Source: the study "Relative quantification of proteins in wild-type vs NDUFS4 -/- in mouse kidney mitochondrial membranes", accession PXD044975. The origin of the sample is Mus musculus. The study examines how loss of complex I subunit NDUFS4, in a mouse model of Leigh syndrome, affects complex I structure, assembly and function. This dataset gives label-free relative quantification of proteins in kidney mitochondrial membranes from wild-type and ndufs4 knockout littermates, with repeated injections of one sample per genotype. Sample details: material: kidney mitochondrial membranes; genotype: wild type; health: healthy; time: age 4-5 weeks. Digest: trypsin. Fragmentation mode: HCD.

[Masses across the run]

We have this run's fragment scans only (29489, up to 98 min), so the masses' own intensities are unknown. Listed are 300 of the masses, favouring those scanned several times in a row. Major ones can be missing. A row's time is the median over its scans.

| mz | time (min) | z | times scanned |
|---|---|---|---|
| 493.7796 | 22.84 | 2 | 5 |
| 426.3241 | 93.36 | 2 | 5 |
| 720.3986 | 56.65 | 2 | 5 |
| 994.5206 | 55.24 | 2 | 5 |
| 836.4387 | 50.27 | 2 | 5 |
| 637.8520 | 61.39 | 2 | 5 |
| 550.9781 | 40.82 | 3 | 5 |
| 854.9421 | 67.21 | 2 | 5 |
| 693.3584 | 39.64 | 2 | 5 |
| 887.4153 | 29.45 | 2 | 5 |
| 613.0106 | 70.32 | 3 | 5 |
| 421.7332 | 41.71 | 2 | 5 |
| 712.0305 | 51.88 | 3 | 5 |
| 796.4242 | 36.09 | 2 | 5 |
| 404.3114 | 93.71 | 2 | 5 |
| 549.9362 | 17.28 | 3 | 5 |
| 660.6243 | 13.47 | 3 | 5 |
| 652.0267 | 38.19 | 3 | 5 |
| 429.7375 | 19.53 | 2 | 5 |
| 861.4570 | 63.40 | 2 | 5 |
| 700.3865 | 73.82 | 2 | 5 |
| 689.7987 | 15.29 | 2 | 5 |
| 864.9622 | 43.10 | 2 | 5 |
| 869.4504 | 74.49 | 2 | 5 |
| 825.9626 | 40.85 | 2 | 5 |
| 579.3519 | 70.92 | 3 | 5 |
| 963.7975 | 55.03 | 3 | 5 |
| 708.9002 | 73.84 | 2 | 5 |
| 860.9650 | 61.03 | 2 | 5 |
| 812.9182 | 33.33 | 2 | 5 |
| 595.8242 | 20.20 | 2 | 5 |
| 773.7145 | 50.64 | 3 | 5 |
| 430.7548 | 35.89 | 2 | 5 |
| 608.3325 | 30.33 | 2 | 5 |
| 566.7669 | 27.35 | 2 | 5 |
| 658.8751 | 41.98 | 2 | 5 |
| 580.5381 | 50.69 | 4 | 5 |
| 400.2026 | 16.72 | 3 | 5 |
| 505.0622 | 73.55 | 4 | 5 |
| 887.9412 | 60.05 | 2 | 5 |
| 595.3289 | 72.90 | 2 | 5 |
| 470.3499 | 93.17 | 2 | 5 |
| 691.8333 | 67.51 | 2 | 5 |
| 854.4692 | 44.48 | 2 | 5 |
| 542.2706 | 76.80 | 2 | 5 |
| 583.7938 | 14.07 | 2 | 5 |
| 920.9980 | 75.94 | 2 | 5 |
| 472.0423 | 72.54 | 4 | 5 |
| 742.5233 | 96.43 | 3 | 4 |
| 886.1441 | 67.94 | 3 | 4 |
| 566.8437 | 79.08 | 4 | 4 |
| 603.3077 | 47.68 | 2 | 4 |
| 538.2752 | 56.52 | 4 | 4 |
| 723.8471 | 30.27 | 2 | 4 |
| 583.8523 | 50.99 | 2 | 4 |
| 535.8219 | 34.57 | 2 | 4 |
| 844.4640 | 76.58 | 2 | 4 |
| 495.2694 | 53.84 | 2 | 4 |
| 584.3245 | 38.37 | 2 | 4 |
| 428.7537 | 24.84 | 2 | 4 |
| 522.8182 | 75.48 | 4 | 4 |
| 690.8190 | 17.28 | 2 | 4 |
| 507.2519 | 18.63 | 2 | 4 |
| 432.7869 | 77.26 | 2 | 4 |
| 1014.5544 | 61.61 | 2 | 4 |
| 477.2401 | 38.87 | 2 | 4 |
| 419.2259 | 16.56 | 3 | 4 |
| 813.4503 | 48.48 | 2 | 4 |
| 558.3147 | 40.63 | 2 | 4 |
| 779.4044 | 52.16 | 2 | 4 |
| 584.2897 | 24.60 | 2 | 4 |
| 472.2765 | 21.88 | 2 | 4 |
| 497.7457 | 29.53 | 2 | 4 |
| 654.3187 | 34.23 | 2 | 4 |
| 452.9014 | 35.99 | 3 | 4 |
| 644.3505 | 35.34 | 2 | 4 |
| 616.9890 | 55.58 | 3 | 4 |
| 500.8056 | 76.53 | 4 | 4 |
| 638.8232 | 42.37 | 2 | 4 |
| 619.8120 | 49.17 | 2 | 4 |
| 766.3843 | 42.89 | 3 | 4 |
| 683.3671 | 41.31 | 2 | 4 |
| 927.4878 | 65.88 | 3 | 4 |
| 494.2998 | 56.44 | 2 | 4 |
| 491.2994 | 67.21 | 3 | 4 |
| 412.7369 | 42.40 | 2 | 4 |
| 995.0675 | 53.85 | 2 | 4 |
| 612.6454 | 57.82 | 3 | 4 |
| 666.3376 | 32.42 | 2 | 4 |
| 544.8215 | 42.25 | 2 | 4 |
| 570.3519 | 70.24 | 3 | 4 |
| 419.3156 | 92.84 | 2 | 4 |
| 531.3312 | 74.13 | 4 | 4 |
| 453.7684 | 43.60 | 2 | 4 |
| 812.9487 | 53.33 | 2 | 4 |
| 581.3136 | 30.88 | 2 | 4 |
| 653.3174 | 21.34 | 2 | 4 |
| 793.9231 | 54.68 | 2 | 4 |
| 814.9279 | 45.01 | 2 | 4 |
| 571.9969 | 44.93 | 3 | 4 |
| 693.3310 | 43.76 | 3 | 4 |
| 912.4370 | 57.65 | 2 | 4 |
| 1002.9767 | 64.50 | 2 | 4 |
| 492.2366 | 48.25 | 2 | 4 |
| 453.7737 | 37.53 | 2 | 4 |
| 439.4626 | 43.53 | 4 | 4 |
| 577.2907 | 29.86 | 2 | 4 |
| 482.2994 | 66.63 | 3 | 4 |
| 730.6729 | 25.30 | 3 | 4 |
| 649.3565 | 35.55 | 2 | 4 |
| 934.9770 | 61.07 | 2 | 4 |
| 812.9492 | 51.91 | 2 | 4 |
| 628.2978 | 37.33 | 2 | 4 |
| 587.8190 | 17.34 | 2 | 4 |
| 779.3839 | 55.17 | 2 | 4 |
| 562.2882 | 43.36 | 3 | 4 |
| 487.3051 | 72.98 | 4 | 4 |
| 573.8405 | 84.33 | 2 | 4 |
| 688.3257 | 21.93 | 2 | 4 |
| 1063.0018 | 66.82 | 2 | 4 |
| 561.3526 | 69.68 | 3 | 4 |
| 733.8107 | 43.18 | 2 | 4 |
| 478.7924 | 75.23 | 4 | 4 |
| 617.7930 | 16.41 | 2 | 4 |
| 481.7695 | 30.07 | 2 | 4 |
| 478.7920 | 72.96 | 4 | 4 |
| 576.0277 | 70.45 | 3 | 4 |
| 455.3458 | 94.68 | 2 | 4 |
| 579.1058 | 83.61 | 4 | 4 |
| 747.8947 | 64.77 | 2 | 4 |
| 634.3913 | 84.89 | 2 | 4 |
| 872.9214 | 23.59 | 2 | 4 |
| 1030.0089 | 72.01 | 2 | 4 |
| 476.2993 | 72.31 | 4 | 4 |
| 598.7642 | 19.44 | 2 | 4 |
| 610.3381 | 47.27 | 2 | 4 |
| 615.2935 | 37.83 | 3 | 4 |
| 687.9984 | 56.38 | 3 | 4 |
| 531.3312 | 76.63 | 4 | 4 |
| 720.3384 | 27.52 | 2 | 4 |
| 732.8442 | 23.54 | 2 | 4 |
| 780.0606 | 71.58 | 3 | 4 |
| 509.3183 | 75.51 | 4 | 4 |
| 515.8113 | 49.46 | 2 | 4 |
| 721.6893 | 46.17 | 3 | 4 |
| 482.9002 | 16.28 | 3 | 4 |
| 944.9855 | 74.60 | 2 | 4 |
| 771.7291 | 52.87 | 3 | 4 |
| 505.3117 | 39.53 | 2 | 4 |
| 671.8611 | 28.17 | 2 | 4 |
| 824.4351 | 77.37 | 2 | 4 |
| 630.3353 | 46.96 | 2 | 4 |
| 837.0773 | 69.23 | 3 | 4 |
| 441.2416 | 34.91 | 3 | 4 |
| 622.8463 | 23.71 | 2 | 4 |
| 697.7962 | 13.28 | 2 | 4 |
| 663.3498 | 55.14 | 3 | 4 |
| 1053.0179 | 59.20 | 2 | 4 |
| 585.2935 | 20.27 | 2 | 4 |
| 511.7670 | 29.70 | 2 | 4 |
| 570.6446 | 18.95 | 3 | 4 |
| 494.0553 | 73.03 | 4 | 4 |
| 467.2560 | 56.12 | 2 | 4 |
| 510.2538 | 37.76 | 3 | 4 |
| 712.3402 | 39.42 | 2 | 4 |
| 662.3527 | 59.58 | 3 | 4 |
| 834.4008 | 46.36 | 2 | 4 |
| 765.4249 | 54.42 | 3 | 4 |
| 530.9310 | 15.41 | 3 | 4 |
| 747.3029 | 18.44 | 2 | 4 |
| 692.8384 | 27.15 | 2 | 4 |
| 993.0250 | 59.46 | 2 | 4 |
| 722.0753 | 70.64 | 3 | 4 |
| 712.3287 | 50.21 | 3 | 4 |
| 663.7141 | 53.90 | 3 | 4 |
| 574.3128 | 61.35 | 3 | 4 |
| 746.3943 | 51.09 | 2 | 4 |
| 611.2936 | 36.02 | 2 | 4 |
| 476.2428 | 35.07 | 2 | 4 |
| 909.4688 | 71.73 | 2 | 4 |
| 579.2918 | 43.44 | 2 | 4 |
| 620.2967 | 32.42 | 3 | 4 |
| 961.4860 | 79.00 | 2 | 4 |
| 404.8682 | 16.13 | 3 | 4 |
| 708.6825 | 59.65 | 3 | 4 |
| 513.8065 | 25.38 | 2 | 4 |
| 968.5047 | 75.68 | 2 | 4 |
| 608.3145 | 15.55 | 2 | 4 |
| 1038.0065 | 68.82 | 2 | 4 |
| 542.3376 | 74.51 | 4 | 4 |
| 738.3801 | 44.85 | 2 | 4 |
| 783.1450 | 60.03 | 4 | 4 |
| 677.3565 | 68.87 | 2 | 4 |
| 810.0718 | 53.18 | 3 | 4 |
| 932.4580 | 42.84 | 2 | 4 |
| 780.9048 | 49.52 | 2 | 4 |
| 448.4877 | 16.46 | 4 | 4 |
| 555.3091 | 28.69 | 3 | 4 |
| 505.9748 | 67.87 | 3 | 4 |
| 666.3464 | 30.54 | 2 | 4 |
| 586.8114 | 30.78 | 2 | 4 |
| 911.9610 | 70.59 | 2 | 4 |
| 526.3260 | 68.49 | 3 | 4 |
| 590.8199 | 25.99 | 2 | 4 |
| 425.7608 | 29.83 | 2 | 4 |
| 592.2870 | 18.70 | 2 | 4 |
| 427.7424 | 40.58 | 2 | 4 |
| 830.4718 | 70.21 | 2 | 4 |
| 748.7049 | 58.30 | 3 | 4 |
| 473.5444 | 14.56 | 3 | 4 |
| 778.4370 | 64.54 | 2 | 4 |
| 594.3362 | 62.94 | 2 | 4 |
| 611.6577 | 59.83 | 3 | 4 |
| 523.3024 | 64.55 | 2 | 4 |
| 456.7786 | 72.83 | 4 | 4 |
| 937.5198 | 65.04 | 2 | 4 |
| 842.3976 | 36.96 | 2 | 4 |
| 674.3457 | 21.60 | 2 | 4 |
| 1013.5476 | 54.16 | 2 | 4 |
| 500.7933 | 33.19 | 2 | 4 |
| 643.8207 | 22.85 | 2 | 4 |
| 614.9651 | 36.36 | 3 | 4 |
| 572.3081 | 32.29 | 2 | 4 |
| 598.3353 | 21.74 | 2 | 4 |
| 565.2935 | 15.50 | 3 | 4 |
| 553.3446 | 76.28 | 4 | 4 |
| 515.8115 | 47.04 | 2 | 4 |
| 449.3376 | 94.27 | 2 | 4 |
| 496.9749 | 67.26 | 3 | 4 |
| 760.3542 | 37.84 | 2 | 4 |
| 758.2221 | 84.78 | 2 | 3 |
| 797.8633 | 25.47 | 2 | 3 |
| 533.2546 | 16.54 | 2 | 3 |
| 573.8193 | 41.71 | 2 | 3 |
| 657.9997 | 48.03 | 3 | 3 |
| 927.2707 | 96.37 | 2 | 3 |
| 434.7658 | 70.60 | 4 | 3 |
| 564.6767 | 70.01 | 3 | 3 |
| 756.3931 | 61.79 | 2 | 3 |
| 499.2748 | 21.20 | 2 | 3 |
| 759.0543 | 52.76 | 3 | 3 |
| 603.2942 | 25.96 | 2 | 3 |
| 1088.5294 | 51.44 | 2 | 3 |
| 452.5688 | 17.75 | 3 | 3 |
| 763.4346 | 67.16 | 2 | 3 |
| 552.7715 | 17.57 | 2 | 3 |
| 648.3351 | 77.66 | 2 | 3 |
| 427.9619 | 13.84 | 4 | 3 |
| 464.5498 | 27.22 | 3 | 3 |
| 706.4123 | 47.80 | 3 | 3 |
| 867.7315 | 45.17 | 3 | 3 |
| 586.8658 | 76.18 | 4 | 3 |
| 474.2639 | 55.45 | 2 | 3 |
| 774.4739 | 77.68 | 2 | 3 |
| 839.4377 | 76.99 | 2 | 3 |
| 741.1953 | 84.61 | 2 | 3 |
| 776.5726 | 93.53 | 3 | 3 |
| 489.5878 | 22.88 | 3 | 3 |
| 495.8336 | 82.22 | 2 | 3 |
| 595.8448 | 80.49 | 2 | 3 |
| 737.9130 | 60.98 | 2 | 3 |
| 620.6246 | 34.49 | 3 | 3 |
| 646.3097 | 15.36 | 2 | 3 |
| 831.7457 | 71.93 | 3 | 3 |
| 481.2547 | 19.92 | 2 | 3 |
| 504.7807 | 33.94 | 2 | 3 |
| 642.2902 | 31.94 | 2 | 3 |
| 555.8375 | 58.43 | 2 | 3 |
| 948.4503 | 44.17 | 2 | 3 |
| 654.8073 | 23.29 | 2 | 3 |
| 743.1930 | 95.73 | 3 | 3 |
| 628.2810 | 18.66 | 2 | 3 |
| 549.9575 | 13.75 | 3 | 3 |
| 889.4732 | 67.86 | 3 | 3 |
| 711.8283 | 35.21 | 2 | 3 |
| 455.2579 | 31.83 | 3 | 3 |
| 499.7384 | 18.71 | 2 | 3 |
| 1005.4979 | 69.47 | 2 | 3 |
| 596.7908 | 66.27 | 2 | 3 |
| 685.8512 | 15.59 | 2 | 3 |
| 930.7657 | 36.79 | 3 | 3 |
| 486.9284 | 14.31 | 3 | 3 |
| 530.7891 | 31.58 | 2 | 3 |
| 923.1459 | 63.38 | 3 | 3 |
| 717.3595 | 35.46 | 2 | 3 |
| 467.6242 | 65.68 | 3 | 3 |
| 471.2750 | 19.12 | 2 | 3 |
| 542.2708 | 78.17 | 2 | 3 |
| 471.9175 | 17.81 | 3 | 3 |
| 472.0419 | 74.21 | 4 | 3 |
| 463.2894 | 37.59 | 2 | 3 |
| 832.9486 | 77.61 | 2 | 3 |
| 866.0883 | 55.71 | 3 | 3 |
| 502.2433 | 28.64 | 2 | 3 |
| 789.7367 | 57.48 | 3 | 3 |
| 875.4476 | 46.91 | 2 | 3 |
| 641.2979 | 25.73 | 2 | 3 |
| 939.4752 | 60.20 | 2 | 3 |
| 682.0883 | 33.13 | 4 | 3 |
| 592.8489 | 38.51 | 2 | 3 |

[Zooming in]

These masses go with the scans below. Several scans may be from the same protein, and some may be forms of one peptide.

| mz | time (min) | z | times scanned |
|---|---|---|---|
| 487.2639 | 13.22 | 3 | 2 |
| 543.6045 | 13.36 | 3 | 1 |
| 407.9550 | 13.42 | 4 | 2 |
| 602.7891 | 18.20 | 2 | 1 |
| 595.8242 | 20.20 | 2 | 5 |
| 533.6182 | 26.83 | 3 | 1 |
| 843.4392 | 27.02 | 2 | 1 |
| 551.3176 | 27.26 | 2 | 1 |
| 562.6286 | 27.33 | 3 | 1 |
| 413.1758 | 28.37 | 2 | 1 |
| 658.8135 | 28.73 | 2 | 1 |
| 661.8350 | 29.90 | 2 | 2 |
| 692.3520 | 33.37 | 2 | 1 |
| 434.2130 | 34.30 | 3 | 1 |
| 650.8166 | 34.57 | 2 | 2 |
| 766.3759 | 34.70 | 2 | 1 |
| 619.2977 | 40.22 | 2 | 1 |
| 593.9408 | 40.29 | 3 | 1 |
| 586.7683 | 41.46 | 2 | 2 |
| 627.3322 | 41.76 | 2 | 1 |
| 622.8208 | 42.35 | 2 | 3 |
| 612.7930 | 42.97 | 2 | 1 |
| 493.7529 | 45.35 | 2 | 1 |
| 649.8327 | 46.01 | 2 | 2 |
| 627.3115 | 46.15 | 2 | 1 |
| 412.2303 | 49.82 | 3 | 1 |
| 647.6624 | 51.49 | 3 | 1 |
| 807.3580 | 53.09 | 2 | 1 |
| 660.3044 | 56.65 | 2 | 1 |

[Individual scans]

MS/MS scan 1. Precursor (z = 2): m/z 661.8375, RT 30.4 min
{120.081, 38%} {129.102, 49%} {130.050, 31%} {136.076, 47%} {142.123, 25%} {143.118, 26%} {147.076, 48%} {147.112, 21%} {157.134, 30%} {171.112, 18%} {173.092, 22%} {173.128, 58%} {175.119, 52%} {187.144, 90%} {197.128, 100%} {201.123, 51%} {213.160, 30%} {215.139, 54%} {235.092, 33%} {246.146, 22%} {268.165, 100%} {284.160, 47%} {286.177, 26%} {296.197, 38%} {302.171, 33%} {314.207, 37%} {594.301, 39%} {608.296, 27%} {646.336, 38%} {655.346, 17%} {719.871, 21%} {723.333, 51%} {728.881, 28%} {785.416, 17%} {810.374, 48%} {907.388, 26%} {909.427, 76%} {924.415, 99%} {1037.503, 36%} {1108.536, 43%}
Candidates, best first:
* ITALNSESNFAR - confident, 99%
Annotated peaks: 175.119 (y1), 594.301 (y5), 723.333 (y6), 810.374 (y7), 924.415 (y8), 1037.503 (y9), 1108.536 (y10), 215.139 (b2), 286.177 (b3), 907.388 (y8-NH3), 197.128 (b2-H2O), 268.165 (b3-H2O), 187.144 (a2), 173.092 (internal-TA), 120.081 (imm(F))

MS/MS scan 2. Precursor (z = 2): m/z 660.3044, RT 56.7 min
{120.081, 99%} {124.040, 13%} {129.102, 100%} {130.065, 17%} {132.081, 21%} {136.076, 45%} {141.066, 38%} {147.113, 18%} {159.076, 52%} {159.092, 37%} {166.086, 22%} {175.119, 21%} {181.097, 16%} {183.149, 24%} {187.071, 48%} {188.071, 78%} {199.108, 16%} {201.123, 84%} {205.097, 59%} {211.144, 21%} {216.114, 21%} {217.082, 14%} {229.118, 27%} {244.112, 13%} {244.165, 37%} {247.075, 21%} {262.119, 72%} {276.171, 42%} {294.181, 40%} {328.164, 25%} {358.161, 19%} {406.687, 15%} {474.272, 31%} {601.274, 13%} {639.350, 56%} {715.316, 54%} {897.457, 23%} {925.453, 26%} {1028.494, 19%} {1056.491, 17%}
Candidates, best first:
* GEMDTFPTFKF - likely, 75%
Annotated peaks: 166.086 (y1), 294.181 (y2), 639.350 (y5), 187.071 (b2), 276.171 (y2-H2O), 159.076 (a2), 474.272 (internal-PTFK), 120.081 (imm(F))

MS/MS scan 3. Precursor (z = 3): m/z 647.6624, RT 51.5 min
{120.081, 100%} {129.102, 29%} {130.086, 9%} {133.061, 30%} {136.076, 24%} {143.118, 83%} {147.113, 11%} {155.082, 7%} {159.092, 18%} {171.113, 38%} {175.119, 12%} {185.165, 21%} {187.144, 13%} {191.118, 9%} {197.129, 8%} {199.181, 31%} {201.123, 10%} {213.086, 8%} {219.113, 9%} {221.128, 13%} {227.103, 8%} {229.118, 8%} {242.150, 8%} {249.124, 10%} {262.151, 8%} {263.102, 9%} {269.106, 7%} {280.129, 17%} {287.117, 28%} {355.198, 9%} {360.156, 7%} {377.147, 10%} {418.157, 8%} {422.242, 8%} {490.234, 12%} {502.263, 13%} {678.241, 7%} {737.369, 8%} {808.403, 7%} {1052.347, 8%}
Candidates, best first:
* LIGPDGEFLDYFGQNKK - possible, 55%
Annotated peaks: 147.113 (y1), 129.102 (y1-H2O), 130.086 (y1-NH3), 199.181 (a2), 120.081 (imm(F)), 136.076 (imm(Y))

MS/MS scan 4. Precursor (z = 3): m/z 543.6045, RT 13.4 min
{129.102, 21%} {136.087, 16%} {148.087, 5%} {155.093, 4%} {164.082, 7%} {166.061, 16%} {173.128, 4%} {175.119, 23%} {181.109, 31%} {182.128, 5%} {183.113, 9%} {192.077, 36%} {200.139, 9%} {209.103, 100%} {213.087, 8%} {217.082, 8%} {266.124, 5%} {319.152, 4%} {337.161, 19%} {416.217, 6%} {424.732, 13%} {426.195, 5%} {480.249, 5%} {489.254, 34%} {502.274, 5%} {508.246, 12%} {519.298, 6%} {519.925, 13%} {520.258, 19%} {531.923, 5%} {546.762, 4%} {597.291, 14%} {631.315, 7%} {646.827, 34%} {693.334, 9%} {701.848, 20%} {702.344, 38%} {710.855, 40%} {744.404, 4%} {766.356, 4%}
Candidates, best first:
* AHQVTDESLESTRR - confident, 99%
Annotated peaks: 175.119 (y1), 519.298 (y4), 424.732 (y7^2), 489.254 (y8^2), 546.762 (y9^2), 597.291 (y10^2), 646.827 (y11^2), 710.855 (y12^2), 519.925 (y13^3), 209.103 (b2), 337.161 (b3), 502.274 (y4-NH3), 631.315 (y5-NH3), 744.404 (y6-NH3), 416.217 (y7-NH3^2), 480.249 (y8-H2O^2), 701.848 (y12-H2O^2), 702.344 (y12-NH3^2), 319.152 (b3-H2O), 181.109 (a2), 217.082 (internal-TD), 266.124 (internal-HQ), 520.258 (y13^3 13C)

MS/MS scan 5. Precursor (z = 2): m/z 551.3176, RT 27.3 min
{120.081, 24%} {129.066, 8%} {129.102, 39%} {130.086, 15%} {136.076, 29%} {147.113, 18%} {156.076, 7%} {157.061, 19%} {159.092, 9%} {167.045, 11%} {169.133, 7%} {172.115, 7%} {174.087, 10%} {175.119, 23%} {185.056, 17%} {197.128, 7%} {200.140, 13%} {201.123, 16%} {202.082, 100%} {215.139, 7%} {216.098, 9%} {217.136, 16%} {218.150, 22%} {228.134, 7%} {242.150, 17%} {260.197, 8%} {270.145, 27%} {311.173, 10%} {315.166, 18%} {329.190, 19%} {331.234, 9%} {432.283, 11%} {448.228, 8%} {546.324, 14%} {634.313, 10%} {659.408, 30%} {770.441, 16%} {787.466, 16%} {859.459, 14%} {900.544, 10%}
Candidates, best first:
* SNIQLNTIAK - confident, 99%
Annotated peaks: 147.113 (y1), 218.150 (y2), 331.234 (y3), 432.283 (y4), 546.324 (y5), 659.408 (y6), 787.466 (y7), 900.544 (y8), 202.082 (b2), 315.166 (b3), 129.102 (y1-H2O), 130.086 (y1-NH3), 200.140 (y2-H2O), 201.123 (y2-NH3), 770.441 (y7-NH3), 185.056 (b2-NH3), 174.087 (a2), 197.128 (internal-TI-H2O), 215.139 (internal-TI), 216.098 (internal-NT), 228.134 (internal-NI), 242.150 (internal-IQ)

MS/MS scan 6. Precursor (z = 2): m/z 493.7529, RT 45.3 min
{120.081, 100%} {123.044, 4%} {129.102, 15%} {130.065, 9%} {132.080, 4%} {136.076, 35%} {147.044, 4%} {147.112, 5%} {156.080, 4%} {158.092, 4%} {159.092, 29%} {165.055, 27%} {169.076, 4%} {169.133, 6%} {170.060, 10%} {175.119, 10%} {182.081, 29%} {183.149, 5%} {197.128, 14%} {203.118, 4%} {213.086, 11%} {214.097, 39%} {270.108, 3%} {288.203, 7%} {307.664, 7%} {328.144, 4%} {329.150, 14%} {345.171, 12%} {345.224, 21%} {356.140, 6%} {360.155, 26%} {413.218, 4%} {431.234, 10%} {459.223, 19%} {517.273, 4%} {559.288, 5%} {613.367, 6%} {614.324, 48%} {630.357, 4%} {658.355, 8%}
Candidates, best first:
* KAPDFVFY - possible, 50%
Annotated peaks: 182.081 (y1), 329.150 (y2), 559.288 (b5), 658.355 (b6), 630.357 (a6), 360.155 (internal-PDF), 459.223 (internal-PDFV), 120.081 (imm(F)), 136.076 (imm(Y))

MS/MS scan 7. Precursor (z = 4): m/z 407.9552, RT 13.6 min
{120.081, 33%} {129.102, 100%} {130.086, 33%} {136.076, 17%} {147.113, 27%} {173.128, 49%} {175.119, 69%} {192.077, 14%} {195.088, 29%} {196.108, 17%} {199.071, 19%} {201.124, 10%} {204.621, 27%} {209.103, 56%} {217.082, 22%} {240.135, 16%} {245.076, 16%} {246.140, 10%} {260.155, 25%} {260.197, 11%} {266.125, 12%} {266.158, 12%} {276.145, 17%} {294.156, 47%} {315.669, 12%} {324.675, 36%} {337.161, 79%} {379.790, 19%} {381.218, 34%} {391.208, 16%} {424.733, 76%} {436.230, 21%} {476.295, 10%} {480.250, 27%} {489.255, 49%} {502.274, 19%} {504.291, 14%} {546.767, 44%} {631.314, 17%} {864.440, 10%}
The same neutral mass as scan 4, in a different charge state and at about the same time. Shared peaks include scan 4's b2, b3, y1, y7^2, y8^2 and y9^2.
Candidates, best first:
* AHQVTDESLESTRR - confident, 99%
Annotated peaks: 175.119 (y1), 260.155 (y4^2), 324.675 (y5^2), 381.218 (y6^2), 424.733 (y7^2), 489.255 (y8^2), 546.767 (y9^2), 209.103 (b2), 337.161 (b3), 436.230 (b4), 502.274 (y4-NH3), 631.314 (y5-NH3), 315.669 (y5-H2O^2), 480.250 (y8-H2O^2), 173.128 (internal-VT-CO), 199.071 (internal-TD-H2O), 201.124 (internal-VT), 217.082 (internal-TD), 245.076 (internal-DE), 266.125 (internal-HQ)

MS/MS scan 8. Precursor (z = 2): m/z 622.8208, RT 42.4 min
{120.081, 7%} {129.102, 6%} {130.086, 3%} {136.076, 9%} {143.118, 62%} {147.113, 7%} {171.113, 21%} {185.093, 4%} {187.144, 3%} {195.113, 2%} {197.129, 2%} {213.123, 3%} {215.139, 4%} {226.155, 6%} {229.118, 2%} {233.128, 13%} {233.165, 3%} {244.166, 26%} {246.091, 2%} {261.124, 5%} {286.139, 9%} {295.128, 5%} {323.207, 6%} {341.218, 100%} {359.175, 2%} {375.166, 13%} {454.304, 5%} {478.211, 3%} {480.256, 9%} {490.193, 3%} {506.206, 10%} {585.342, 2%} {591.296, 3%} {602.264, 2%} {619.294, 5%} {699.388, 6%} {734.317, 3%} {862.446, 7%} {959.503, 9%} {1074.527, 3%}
Candidates, best first:
* GLDPYNMLPPK - confident, 99%
Annotated peaks: 147.113 (y1), 244.166 (y2), 341.218 (y3), 454.304 (y4), 585.342 (y5), 699.388 (y6), 862.446 (y7), 959.503 (y8), 480.256 (y8^2), 1074.527 (y9), 171.113 (b2), 286.139 (b3), 129.102 (y1-H2O), 130.086 (y1-NH3), 226.155 (y2-H2O), 323.207 (y3-H2O), 143.118 (a2), 195.113 (internal-PP), 229.118 (internal-LD), 233.128 (internal-PY-CO), 246.091 (internal-NM), 261.124 (internal-PY), 359.175 (internal-NML), 375.166 (internal-PYN), 490.193 (internal-DPYN), 506.206 (internal-PYNM), 619.294 (internal-PYNML), 136.076 (imm(Y))

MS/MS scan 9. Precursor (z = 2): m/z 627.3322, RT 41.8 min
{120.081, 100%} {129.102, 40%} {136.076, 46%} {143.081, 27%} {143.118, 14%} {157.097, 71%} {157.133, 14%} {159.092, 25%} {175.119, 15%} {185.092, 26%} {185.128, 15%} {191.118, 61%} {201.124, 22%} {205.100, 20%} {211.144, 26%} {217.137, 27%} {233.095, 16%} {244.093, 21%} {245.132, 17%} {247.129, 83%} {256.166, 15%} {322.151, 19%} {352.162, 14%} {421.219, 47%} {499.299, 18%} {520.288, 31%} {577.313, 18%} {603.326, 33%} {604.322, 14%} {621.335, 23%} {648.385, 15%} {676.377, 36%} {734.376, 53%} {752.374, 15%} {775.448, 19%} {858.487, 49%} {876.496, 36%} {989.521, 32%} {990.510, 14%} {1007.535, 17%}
Candidates, best first:
* AALPSHVVTMLD - confident, 99%
Annotated peaks: 247.129 (y2), 143.081 (b2), 256.166 (b3), 577.313 (b6), 676.377 (b7), 775.448 (b8), 876.496 (b9), 1007.535 (b10), 858.487 (b9-H2O), 989.521 (b10-H2O), 648.385 (a7), 322.151 (internal-PSH), 421.219 (internal-PSHV), 520.288 (internal-PSHVV), 621.335 (internal-PSHVVT)

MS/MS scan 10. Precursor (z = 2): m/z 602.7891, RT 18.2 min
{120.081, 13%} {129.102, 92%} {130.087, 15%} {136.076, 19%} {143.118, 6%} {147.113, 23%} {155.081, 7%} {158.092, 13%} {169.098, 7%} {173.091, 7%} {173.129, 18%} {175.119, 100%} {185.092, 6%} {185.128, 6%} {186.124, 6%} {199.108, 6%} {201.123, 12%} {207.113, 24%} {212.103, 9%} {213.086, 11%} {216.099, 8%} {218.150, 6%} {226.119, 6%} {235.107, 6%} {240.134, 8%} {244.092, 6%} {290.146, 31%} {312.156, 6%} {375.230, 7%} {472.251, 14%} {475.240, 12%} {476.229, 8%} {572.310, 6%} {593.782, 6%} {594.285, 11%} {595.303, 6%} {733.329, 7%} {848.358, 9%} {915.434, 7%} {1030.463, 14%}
Candidates, best first:
* LSRDQWEDR - confident, 98%
Annotated peaks: 175.119 (y1), 290.146 (y2), 733.329 (y5), 848.358 (y6), 201.123 (b2), 472.251 (b4), 915.434 (b7), 1030.463 (b8), 158.092 (y1-NH3), 173.129 (a2), 593.782 (parent-H2O^2), 594.285 (parent-NH3^2), 216.099 (internal-DQ-CO), 244.092 (internal-DQ)

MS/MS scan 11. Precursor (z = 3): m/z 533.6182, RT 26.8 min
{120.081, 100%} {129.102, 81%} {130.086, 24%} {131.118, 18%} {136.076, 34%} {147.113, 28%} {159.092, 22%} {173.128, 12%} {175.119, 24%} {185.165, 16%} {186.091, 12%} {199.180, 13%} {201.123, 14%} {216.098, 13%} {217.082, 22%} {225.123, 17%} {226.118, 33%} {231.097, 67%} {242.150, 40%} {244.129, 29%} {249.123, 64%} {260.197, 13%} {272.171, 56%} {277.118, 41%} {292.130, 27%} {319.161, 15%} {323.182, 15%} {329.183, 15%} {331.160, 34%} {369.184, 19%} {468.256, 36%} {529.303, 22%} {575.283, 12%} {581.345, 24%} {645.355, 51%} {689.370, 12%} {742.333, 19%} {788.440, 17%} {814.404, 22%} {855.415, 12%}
Candidates, best first:
* GTKEDPNLVPSISNK - probable, 90%
Annotated peaks: 147.113 (y1), 645.355 (y6), 323.182 (y6^2), 742.333 (b7), 855.415 (b8), 129.102 (y1-H2O), 130.086 (y1-NH3), 244.129 (y2-NH3), 331.160 (y3-NH3)

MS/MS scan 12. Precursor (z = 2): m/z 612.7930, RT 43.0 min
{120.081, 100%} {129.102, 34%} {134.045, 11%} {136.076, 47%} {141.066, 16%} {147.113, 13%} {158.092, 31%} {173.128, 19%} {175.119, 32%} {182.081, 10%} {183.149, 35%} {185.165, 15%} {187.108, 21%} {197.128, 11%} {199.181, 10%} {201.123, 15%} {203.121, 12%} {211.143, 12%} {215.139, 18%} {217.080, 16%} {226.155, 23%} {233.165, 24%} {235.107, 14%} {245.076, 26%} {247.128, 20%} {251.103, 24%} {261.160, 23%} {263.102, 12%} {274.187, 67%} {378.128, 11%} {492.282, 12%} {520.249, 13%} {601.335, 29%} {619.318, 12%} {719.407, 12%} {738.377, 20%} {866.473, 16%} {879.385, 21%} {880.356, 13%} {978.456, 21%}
Candidates, best first:
* FDDPKFEVID - likely, 75%
Annotated peaks: 134.045 (y1), 247.128 (y2), 263.102 (b2), 378.128 (b3), 879.385 (b7), 978.456 (b8), 235.107 (a2), 601.335 (internal-PKFEV), 120.081 (imm(F))

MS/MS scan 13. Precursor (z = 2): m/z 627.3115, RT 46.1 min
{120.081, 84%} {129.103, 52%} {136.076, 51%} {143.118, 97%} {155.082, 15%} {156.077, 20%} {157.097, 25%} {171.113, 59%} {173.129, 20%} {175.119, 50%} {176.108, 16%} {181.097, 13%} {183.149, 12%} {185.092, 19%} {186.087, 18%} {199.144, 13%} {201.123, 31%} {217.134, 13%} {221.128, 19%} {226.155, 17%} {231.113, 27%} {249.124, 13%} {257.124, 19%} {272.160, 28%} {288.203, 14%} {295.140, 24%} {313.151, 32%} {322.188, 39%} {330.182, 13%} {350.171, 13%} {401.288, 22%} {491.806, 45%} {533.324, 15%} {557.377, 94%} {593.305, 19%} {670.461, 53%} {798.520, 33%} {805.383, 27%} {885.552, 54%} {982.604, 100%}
Candidates, best first:
* FTVTPDGVDFR - confident, 99%
Annotated peaks: 175.119 (y1), 322.188 (y2), 593.305 (y5), 805.383 (y7), 249.124 (b2), 231.113 (b2-H2O), 330.182 (b3-H2O), 221.128 (a2), 120.081 (imm(F))

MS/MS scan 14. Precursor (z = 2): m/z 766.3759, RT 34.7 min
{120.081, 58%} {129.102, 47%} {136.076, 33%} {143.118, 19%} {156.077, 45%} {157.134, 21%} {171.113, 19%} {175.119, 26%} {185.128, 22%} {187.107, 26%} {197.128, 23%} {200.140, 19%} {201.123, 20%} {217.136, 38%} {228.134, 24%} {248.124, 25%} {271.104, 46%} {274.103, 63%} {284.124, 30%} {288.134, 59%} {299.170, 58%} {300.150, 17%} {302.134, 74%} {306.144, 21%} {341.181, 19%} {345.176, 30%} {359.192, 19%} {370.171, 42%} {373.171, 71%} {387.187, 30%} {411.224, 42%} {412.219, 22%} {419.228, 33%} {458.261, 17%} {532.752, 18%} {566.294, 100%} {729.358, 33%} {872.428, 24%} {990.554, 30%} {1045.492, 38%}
Candidates, best first: unassigned

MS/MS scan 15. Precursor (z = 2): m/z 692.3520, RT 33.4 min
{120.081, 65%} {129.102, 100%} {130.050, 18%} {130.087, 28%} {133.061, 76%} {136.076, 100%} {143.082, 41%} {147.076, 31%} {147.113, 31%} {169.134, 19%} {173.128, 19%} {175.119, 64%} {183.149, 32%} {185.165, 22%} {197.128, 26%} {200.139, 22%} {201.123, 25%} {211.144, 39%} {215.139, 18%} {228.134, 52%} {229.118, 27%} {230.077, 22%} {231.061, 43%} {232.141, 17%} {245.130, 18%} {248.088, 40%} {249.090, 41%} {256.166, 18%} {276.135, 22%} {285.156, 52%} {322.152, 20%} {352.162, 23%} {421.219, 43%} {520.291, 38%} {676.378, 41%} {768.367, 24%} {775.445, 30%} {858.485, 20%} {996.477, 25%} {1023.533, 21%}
Compared with scan 9, this peptide measures about 130.04 Da heavier. Recurring here: scan 9's b2, b3, b7 and b8.
Candidates, best first:
* AALPSHVVTM[+15.9949]LDN - confident, 99%
Annotated peaks: 133.061 (y1), 248.088 (y2), 143.082 (b2), 256.166 (b3), 676.378 (b7), 775.445 (b8), 1023.533 (b10), 230.077 (y2-H2O), 231.061 (y2-NH3), 858.485 (b9-H2O), 322.152 (internal-PSH), 421.219 (internal-PSHV), 520.291 (internal-PSHVV)

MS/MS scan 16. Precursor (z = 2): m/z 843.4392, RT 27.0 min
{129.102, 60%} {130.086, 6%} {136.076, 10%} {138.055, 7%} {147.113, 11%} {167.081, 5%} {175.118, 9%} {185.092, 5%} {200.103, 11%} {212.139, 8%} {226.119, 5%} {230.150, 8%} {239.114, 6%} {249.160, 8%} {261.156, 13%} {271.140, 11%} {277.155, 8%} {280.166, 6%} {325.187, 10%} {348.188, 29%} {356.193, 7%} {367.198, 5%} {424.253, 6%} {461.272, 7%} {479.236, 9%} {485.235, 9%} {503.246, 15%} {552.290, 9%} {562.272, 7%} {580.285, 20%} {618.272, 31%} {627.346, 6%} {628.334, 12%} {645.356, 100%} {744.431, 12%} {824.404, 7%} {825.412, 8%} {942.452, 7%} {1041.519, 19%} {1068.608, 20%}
Relative to scan 11, this peptide measures about 87.03 Da heavier. Shared peaks include that scan's y1 and y6. Moved by the same mass: scan 11's b8 to 942.452 (b9 here).
Candidates, best first:
* SGTKEDPNLVPSISNK - confident, 99%
Annotated peaks: 147.113 (y1), 261.156 (y2), 348.188 (y3), 461.272 (y4), 645.356 (y6), 744.431 (y7), 1068.608 (y10), 503.246 (b5), 618.272 (b6), 942.452 (b9), 1041.519 (b10), 129.102 (y1-H2O), 130.086 (y1-NH3), 627.346 (y6-H2O), 628.334 (y6-NH3), 356.193 (b4-H2O), 485.235 (b5-H2O), 167.081 (internal-PS-H2O), 185.092 (internal-PS), 212.139 (internal-TK-H2O), 230.150 (internal-TK), 325.187 (internal-PNL), 424.253 (internal-PNLV)

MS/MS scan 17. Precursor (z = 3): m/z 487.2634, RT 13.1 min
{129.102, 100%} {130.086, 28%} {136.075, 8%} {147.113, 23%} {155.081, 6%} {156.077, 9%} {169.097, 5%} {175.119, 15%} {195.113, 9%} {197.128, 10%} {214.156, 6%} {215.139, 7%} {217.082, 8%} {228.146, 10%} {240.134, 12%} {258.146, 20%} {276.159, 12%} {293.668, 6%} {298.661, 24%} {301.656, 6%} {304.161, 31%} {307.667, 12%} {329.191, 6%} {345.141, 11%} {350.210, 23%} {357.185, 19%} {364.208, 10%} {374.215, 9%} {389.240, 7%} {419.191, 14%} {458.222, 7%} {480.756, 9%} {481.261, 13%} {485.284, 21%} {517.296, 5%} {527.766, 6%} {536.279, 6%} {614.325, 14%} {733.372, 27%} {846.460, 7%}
Candidates, best first:
* RAEKELSEQIEK - confident, 99%
Annotated peaks: 147.113 (y1), 276.159 (y2), 389.240 (y3), 517.296 (y4), 733.372 (y6), 846.460 (y7), 228.146 (b2), 357.185 (b3), 485.284 (b4), 614.325 (b5), 307.667 (b5^2), 364.208 (b6^2), 536.279 (b9^2), 129.102 (y1-H2O), 130.086 (y1-NH3), 258.146 (y2-H2O), 298.661 (b5-H2O^2), 527.766 (b9-NH3^2), 329.191 (a3), 481.261 (parent-H2O^3), 217.082 (internal-SE), 345.141 (internal-SEQ), 458.222 (internal-AEKE)

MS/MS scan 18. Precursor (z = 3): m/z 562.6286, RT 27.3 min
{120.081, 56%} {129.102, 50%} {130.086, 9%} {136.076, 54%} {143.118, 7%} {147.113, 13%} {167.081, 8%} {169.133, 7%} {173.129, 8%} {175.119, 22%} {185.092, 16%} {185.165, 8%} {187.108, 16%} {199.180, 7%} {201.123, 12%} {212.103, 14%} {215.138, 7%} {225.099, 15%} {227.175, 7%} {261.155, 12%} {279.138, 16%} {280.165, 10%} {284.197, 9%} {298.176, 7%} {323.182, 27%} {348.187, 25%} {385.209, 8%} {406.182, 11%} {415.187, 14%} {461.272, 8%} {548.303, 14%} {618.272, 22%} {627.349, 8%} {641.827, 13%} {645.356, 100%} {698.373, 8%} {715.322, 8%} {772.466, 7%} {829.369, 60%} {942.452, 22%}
Same neutral mass as scan 16, in a different charge state and at about the same time. Recurring here: scan 16's b6, b9, y1, y2, y3, y4 and y6.
Candidates, best first:
* SGTKEDPNLVPSISNK - confident, 99%
Annotated peaks: 147.113 (y1), 261.155 (y2), 348.187 (y3), 461.272 (y4), 548.303 (y5), 645.356 (y6), 323.182 (y6^2), 618.272 (b6), 715.322 (b7), 829.369 (b8), 415.187 (b8^2), 942.452 (b9), 129.102 (y1-H2O), 130.086 (y1-NH3), 627.349 (y6-H2O), 406.182 (b8-H2O^2), 167.081 (internal-PS-H2O), 173.129 (internal-SI-CO), 185.092 (internal-PS), 201.123 (internal-SI), 212.103 (internal-PN), 280.165 (internal-PSI-H2O), 298.176 (internal-PSI), 385.209 (internal-PSIS)

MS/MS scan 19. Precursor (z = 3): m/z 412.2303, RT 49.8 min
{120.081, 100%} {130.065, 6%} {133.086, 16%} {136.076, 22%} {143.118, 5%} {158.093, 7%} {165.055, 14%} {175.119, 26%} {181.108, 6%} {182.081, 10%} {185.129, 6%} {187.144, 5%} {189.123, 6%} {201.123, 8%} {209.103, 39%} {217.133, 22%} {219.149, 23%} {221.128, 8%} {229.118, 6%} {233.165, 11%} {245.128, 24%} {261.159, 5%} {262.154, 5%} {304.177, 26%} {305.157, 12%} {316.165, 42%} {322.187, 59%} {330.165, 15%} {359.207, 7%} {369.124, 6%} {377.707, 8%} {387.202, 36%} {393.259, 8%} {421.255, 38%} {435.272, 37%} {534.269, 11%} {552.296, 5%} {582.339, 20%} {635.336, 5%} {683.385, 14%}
Candidates, best first:
* HALVMTFLFR - confident, 99%
Annotated peaks: 175.119 (y1), 435.272 (y3), 582.339 (y4), 683.385 (y5), 209.103 (b2), 322.187 (b3), 421.255 (b4), 552.296 (b5), 158.093 (y1-NH3), 305.157 (y2-NH3), 304.177 (b3-H2O), 635.336 (b6-H2O), 181.108 (a2), 393.259 (a4), 185.129 (internal-AL), 233.165 (internal-FL-CO), 261.159 (internal-FL), 120.081 (imm(F))

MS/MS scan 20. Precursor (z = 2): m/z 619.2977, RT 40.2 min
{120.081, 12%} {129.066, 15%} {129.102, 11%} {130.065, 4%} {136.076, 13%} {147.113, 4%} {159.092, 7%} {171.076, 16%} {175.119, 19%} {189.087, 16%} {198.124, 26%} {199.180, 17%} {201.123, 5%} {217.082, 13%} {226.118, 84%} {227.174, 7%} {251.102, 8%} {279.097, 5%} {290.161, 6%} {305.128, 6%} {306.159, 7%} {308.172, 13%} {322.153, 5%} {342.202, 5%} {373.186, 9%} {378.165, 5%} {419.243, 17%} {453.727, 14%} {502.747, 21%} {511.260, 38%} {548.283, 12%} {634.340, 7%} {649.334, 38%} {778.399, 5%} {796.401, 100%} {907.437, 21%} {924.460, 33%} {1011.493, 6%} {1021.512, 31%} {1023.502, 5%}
Candidates, best first:
* TDPQFTELMR - confident, 99%
Annotated peaks: 175.119 (y1), 306.159 (y2), 419.243 (y3), 548.283 (y4), 649.334 (y5), 796.401 (y6), 924.460 (y7), 1021.512 (y8), 511.260 (y8^2), 217.082 (b2), 907.437 (y7-NH3), 453.727 (y7-H2O^2), 502.747 (y8-NH3^2), 189.087 (a2), 198.124 (internal-PQ-CO), 226.118 (internal-PQ), 373.186 (internal-PQF), 378.165 (internal-FTE), 120.081 (imm(F))

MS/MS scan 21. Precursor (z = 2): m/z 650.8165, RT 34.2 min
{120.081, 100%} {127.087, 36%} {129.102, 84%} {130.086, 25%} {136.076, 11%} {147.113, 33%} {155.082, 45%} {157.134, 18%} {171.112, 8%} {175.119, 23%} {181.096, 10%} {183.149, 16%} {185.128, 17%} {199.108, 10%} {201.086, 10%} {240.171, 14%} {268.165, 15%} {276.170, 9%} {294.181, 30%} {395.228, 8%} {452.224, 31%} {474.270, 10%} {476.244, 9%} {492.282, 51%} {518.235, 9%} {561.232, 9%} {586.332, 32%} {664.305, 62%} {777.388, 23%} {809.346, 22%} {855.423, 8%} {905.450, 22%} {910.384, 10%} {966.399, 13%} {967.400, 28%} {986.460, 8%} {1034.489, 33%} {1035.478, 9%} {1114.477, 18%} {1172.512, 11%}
Candidates, best first:
* KGEMDTFPTFK - confident, 99%
Annotated peaks: 147.113 (y1), 294.181 (y2), 395.228 (y3), 492.282 (y4), 855.423 (y7), 986.460 (y8), 561.232 (b5), 809.346 (b7), 129.102 (y1-H2O), 130.086 (y1-NH3), 276.170 (y2-H2O), 474.270 (y4-H2O), 120.081 (imm(F))

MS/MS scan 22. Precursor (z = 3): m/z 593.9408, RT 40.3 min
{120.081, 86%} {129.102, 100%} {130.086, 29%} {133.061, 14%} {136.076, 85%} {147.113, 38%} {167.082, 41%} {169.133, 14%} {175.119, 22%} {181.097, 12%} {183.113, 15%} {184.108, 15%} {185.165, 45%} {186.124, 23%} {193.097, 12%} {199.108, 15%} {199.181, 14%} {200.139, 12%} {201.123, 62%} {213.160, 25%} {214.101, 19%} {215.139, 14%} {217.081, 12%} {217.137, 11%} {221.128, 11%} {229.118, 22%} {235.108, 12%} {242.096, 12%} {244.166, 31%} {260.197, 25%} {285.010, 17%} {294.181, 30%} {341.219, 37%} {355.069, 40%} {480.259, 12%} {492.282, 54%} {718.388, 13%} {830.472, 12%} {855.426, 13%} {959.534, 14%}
Compared with scan 21, the neutral mass is about 479.18 Da heavier. Recurring here: scan 21's y1, y2, y4 and y7.
Candidates, best first:
* QMYGKGEMDTFPTFK - probable, 90%
Annotated peaks: 147.113 (y1), 294.181 (y2), 492.282 (y4), 855.426 (y7), 129.102 (y1-H2O), 130.086 (y1-NH3), 242.096 (b2-H2O), 120.081 (imm(F)), 136.076 (imm(Y))

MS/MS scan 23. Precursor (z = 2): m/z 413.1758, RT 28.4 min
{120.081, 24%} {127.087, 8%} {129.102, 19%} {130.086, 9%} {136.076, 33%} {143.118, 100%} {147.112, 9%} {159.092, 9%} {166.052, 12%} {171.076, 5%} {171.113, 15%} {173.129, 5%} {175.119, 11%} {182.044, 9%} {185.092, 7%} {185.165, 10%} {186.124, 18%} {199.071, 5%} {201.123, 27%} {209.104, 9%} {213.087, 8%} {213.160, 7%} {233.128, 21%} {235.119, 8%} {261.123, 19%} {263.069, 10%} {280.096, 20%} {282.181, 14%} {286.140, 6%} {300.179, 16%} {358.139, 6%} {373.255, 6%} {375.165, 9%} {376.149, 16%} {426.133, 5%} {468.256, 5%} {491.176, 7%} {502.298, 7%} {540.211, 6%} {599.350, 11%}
Against scan 8, the neutral mass is about 419.29 Da lighter. Recurring here: scan 8's b2 and b3. Shifted by that mass: scan 8's y5 to 166.052 (y1 here), y6 to 280.096 (y2 here), y8 to 540.211 (y4 here).
Candidates, best first:
* GLDPYNM[+15.9949] - probable, 95%
Annotated peaks: 166.052 (y1), 280.096 (y2), 540.211 (y4), 171.113 (b2), 286.140 (b3), 263.069 (y2-NH3), 426.133 (y3-NH3), 143.118 (a2), 375.165 (internal-PYN), 376.149 (internal-DPY), 136.076 (imm(Y))

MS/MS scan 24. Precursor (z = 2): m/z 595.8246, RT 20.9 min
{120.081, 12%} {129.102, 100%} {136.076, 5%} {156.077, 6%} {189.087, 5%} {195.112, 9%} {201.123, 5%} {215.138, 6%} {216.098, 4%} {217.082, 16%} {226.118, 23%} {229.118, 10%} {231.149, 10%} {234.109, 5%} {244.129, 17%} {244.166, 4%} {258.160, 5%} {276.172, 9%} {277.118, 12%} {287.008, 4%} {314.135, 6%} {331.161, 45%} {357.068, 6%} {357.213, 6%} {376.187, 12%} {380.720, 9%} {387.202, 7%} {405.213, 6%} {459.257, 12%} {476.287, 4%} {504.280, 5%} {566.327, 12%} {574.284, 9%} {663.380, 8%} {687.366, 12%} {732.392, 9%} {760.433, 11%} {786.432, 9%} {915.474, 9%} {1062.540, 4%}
Candidates, best first:
* KFEVIDKPQS - confident, 99%
Annotated peaks: 234.109 (y2), 331.161 (y3), 459.257 (y4), 574.284 (y5), 687.366 (y6), 786.432 (y7), 915.474 (y8), 1062.540 (y9), 276.172 (b2), 405.213 (b3), 504.280 (b4), 732.392 (b6), 216.098 (y2-H2O), 217.082 (y2-NH3), 314.135 (y3-NH3), 258.160 (b2-H2O), 387.202 (b3-H2O), 476.287 (a4), 357.213 (internal-IDK), 376.187 (internal-FEV), 120.081 (imm(F))

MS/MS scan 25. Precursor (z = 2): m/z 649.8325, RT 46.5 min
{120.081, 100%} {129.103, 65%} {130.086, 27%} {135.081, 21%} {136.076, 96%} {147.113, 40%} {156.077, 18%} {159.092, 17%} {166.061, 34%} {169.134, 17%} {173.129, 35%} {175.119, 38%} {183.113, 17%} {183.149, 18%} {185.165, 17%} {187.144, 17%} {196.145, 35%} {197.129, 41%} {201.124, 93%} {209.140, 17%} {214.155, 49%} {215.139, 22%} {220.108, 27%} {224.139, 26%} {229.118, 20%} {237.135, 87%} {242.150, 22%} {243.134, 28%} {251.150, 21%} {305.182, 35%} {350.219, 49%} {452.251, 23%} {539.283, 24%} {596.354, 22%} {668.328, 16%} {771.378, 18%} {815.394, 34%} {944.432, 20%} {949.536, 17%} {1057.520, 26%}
Candidates, best first:
* QLLEFESFSAK - confident, 99%
Annotated peaks: 147.113 (y1), 305.182 (y3), 452.251 (y4), 539.283 (y5), 668.328 (y6), 815.394 (y7), 944.432 (y8), 1057.520 (y9), 242.150 (b2), 129.103 (y1-H2O), 130.086 (y1-NH3), 201.124 (y2-NH3), 224.139 (b2-H2O), 214.155 (a2), 120.081 (imm(F))

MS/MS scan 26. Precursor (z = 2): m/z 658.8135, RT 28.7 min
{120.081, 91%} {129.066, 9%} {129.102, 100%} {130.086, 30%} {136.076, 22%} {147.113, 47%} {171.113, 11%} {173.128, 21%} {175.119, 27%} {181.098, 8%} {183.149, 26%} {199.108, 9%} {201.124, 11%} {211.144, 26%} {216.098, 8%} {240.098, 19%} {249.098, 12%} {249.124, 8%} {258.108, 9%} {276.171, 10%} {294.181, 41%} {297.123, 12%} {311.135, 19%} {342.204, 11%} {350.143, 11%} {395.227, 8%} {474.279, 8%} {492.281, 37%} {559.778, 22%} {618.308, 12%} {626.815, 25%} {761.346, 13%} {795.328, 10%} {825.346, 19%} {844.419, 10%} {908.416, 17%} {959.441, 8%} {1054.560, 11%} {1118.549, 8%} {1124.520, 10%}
Relative to scan 21, this peptide measures about 15.99 Da heavier. Shared peaks include that scan's y1, y2, y3 and y4. Moved by the same mass: that scan's b7 to 825.346.
Candidates, best first:
* KGEM[+15.9949]DTFPTFK - probable, 90%
Annotated peaks: 147.113 (y1), 294.181 (y2), 395.227 (y3), 492.281 (y4), 825.346 (b7), 129.102 (y1-H2O), 130.086 (y1-NH3), 276.171 (y2-H2O), 1124.520 (y10-CH4SO), 761.346 (b7-CH4SO), 959.441 (b9-CH4SO), 626.815 (parent-CH4SO^2), 120.081 (imm(F))

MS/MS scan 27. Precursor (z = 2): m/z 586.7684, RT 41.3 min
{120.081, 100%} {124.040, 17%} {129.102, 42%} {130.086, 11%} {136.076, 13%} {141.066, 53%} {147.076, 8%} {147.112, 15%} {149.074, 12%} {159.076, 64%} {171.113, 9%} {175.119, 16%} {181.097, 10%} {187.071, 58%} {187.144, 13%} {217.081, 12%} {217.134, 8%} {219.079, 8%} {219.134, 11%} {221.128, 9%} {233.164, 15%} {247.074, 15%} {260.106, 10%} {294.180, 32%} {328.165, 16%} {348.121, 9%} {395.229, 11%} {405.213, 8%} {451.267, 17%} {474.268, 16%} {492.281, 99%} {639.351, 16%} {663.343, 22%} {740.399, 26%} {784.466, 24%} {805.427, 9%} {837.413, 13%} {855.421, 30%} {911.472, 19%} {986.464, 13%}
Against scan 21, this peptide measures about 128.10 Da lighter. The peaks in common include scan 21's y1, y2, y3, y4, y7 and y8.
Candidates, best first:
* GEMDTFPTFK - confident, 99%
Annotated peaks: 147.112 (y1), 294.180 (y2), 395.229 (y3), 492.281 (y4), 639.351 (y5), 740.399 (y6), 855.421 (y7), 986.464 (y8), 187.071 (b2), 129.102 (y1-H2O), 130.086 (y1-NH3), 474.268 (y4-H2O), 837.413 (y7-H2O), 159.076 (a2), 217.081 (internal-DT), 219.079 (internal-MD-CO), 247.074 (internal-MD), 348.121 (internal-MDT), 120.081 (imm(F))

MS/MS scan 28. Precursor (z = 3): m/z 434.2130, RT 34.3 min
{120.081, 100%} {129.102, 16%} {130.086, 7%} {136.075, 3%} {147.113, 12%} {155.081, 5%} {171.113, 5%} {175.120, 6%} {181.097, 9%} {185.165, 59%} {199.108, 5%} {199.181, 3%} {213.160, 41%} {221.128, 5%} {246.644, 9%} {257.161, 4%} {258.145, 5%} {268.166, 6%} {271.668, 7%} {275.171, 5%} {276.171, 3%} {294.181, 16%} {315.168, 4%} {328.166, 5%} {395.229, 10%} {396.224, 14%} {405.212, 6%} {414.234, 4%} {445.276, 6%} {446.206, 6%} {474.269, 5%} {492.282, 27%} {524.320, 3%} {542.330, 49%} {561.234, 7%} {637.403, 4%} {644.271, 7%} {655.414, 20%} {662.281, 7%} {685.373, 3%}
Same neutral mass as scan 21, in a different charge state and at about the same time. Shared peaks include that scan's b5, y1, y2, y3 and y4.
Candidates, best first:
* KGEMDTFPTFK - confident, 99%
Annotated peaks: 147.113 (y1), 294.181 (y2), 395.229 (y3), 492.282 (y4), 246.644 (y4^2), 315.168 (b3), 446.206 (b4), 561.234 (b5), 662.281 (b6), 129.102 (y1-H2O), 130.086 (y1-NH3), 276.171 (y2-H2O), 474.269 (y4-H2O), 644.271 (b6-H2O), 171.113 (internal-PT-CO), 181.097 (internal-PT-H2O), 199.108 (internal-PT), 120.081 (imm(F))

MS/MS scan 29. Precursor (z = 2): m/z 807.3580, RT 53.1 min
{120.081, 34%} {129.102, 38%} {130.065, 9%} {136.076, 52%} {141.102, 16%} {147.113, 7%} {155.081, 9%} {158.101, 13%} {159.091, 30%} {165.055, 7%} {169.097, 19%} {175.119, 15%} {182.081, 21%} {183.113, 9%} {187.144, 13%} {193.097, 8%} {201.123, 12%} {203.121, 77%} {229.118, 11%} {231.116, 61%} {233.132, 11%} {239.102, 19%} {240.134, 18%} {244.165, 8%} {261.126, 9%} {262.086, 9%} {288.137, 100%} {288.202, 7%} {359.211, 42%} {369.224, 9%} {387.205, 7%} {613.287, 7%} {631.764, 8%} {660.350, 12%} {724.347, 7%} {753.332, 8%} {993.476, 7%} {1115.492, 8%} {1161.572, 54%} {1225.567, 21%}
Candidates, best first:
* LDWSHNFTNM[+15.9949]LGY - probable, 85%
Annotated peaks: 182.081 (y1), 239.102 (y2), 229.118 (b2), 753.332 (b6), 1115.492 (b9), 631.764 (b10^2), 201.123 (a2), 387.205 (a3), 120.081 (imm(F)), 136.076 (imm(Y)), 159.091 (imm(W))

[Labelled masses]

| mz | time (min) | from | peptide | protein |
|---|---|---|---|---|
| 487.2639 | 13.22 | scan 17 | RAEKELSEQIEK | Ezr |
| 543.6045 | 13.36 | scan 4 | AHQVTDESLESTRR | Snap23 |
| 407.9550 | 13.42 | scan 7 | AHQVTDESLESTRR | Snap23 |
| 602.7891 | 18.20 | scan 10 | LSRDQWEDR | Ezr |
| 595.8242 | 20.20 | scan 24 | KFEVIDKPQS | Atp5pf |
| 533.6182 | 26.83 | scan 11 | GTKEDPNLVPSISNK | Cox5b |
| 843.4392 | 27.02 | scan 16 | SGTKEDPNLVPSISNK | Cox5b |
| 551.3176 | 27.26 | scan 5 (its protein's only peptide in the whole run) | SNIQLNTIAK | Acadsb (rests on one peptide) |
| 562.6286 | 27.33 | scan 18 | SGTKEDPNLVPSISNK | Cox5b |
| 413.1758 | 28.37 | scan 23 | GLDPYNM[+15.9949] | Cox5b |
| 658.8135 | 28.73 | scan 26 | KGEM[+15.9949]DTFPTFK | Atp5pf |
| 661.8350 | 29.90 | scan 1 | ITALNSESNFAR | Cs |
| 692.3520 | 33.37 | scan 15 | AALPSHVVTM[+15.9949]LDN | Cs |
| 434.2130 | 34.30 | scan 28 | KGEMDTFPTFK | Atp5pf |
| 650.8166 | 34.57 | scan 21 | KGEMDTFPTFK | Atp5pf |
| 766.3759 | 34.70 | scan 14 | no label | - |
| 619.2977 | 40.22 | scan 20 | TDPQFTELMR | Cs |
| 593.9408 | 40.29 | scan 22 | QMYGKGEMDTFPTFK | Atp5pf |
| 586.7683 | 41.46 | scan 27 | GEMDTFPTFK | Atp5pf |
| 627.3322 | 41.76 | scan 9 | AALPSHVVTMLD | Cs |
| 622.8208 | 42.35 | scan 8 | GLDPYNMLPPK | Cox5b |
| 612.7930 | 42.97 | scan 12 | FDDPKFEVID (uncertain) | Atp5pf, if the peptide is right |
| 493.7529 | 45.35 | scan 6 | KAPDFVFY (uncertain) | Ezr (or a close relative), if the peptide is right |
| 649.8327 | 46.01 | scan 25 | QLLEFESFSAK | Decr2 |
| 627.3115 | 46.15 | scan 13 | FTVTPDGVDFR | Cpt1b |
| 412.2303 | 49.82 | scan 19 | HALVMTFLFR | Pxmp4 |
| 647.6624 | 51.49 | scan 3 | LIGPDGEFLDYFGQNKK (uncertain) | Sco1, if the peptide is right |
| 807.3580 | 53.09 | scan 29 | LDWSHNFTNM[+15.9949]LGY | Cs |
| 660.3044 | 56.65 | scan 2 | GEMDTFPTFKF (uncertain) | Atp5pf, if the peptide is right |

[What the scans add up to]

- Scans 1, 9, 15, 20 and 29: 5 peptides of Citrate synthase, mitochondrial (Cs, Q9CZU6). These scans cover residues 145-157, 172-183 and 234-256 of its 464 residues.
- Scans 8, 11, 16, 18 and 23: 4 peptides of Cytochrome c oxidase subunit 5B, mitochondrial (Cox5b, P19536). These scans cover residues 57-67 and 70-85 of its 128 residues.
- Scans 10 and 17: 2 peptides of Ezrin (Ezr, P26040). These scans cover residues 163-171 and 360-371 of its 586 residues. Scan 6 may belong here too.
- Scans 21, 22, 24, 26, 27 and 28: 4 peptides of ATP synthase peripheral stalk subunit F6, mitochondrial (Atp5pf, P97450). These scans cover residues 80-94 and 99-108 of its 108 residues. Scans 2 and 12 may belong here too.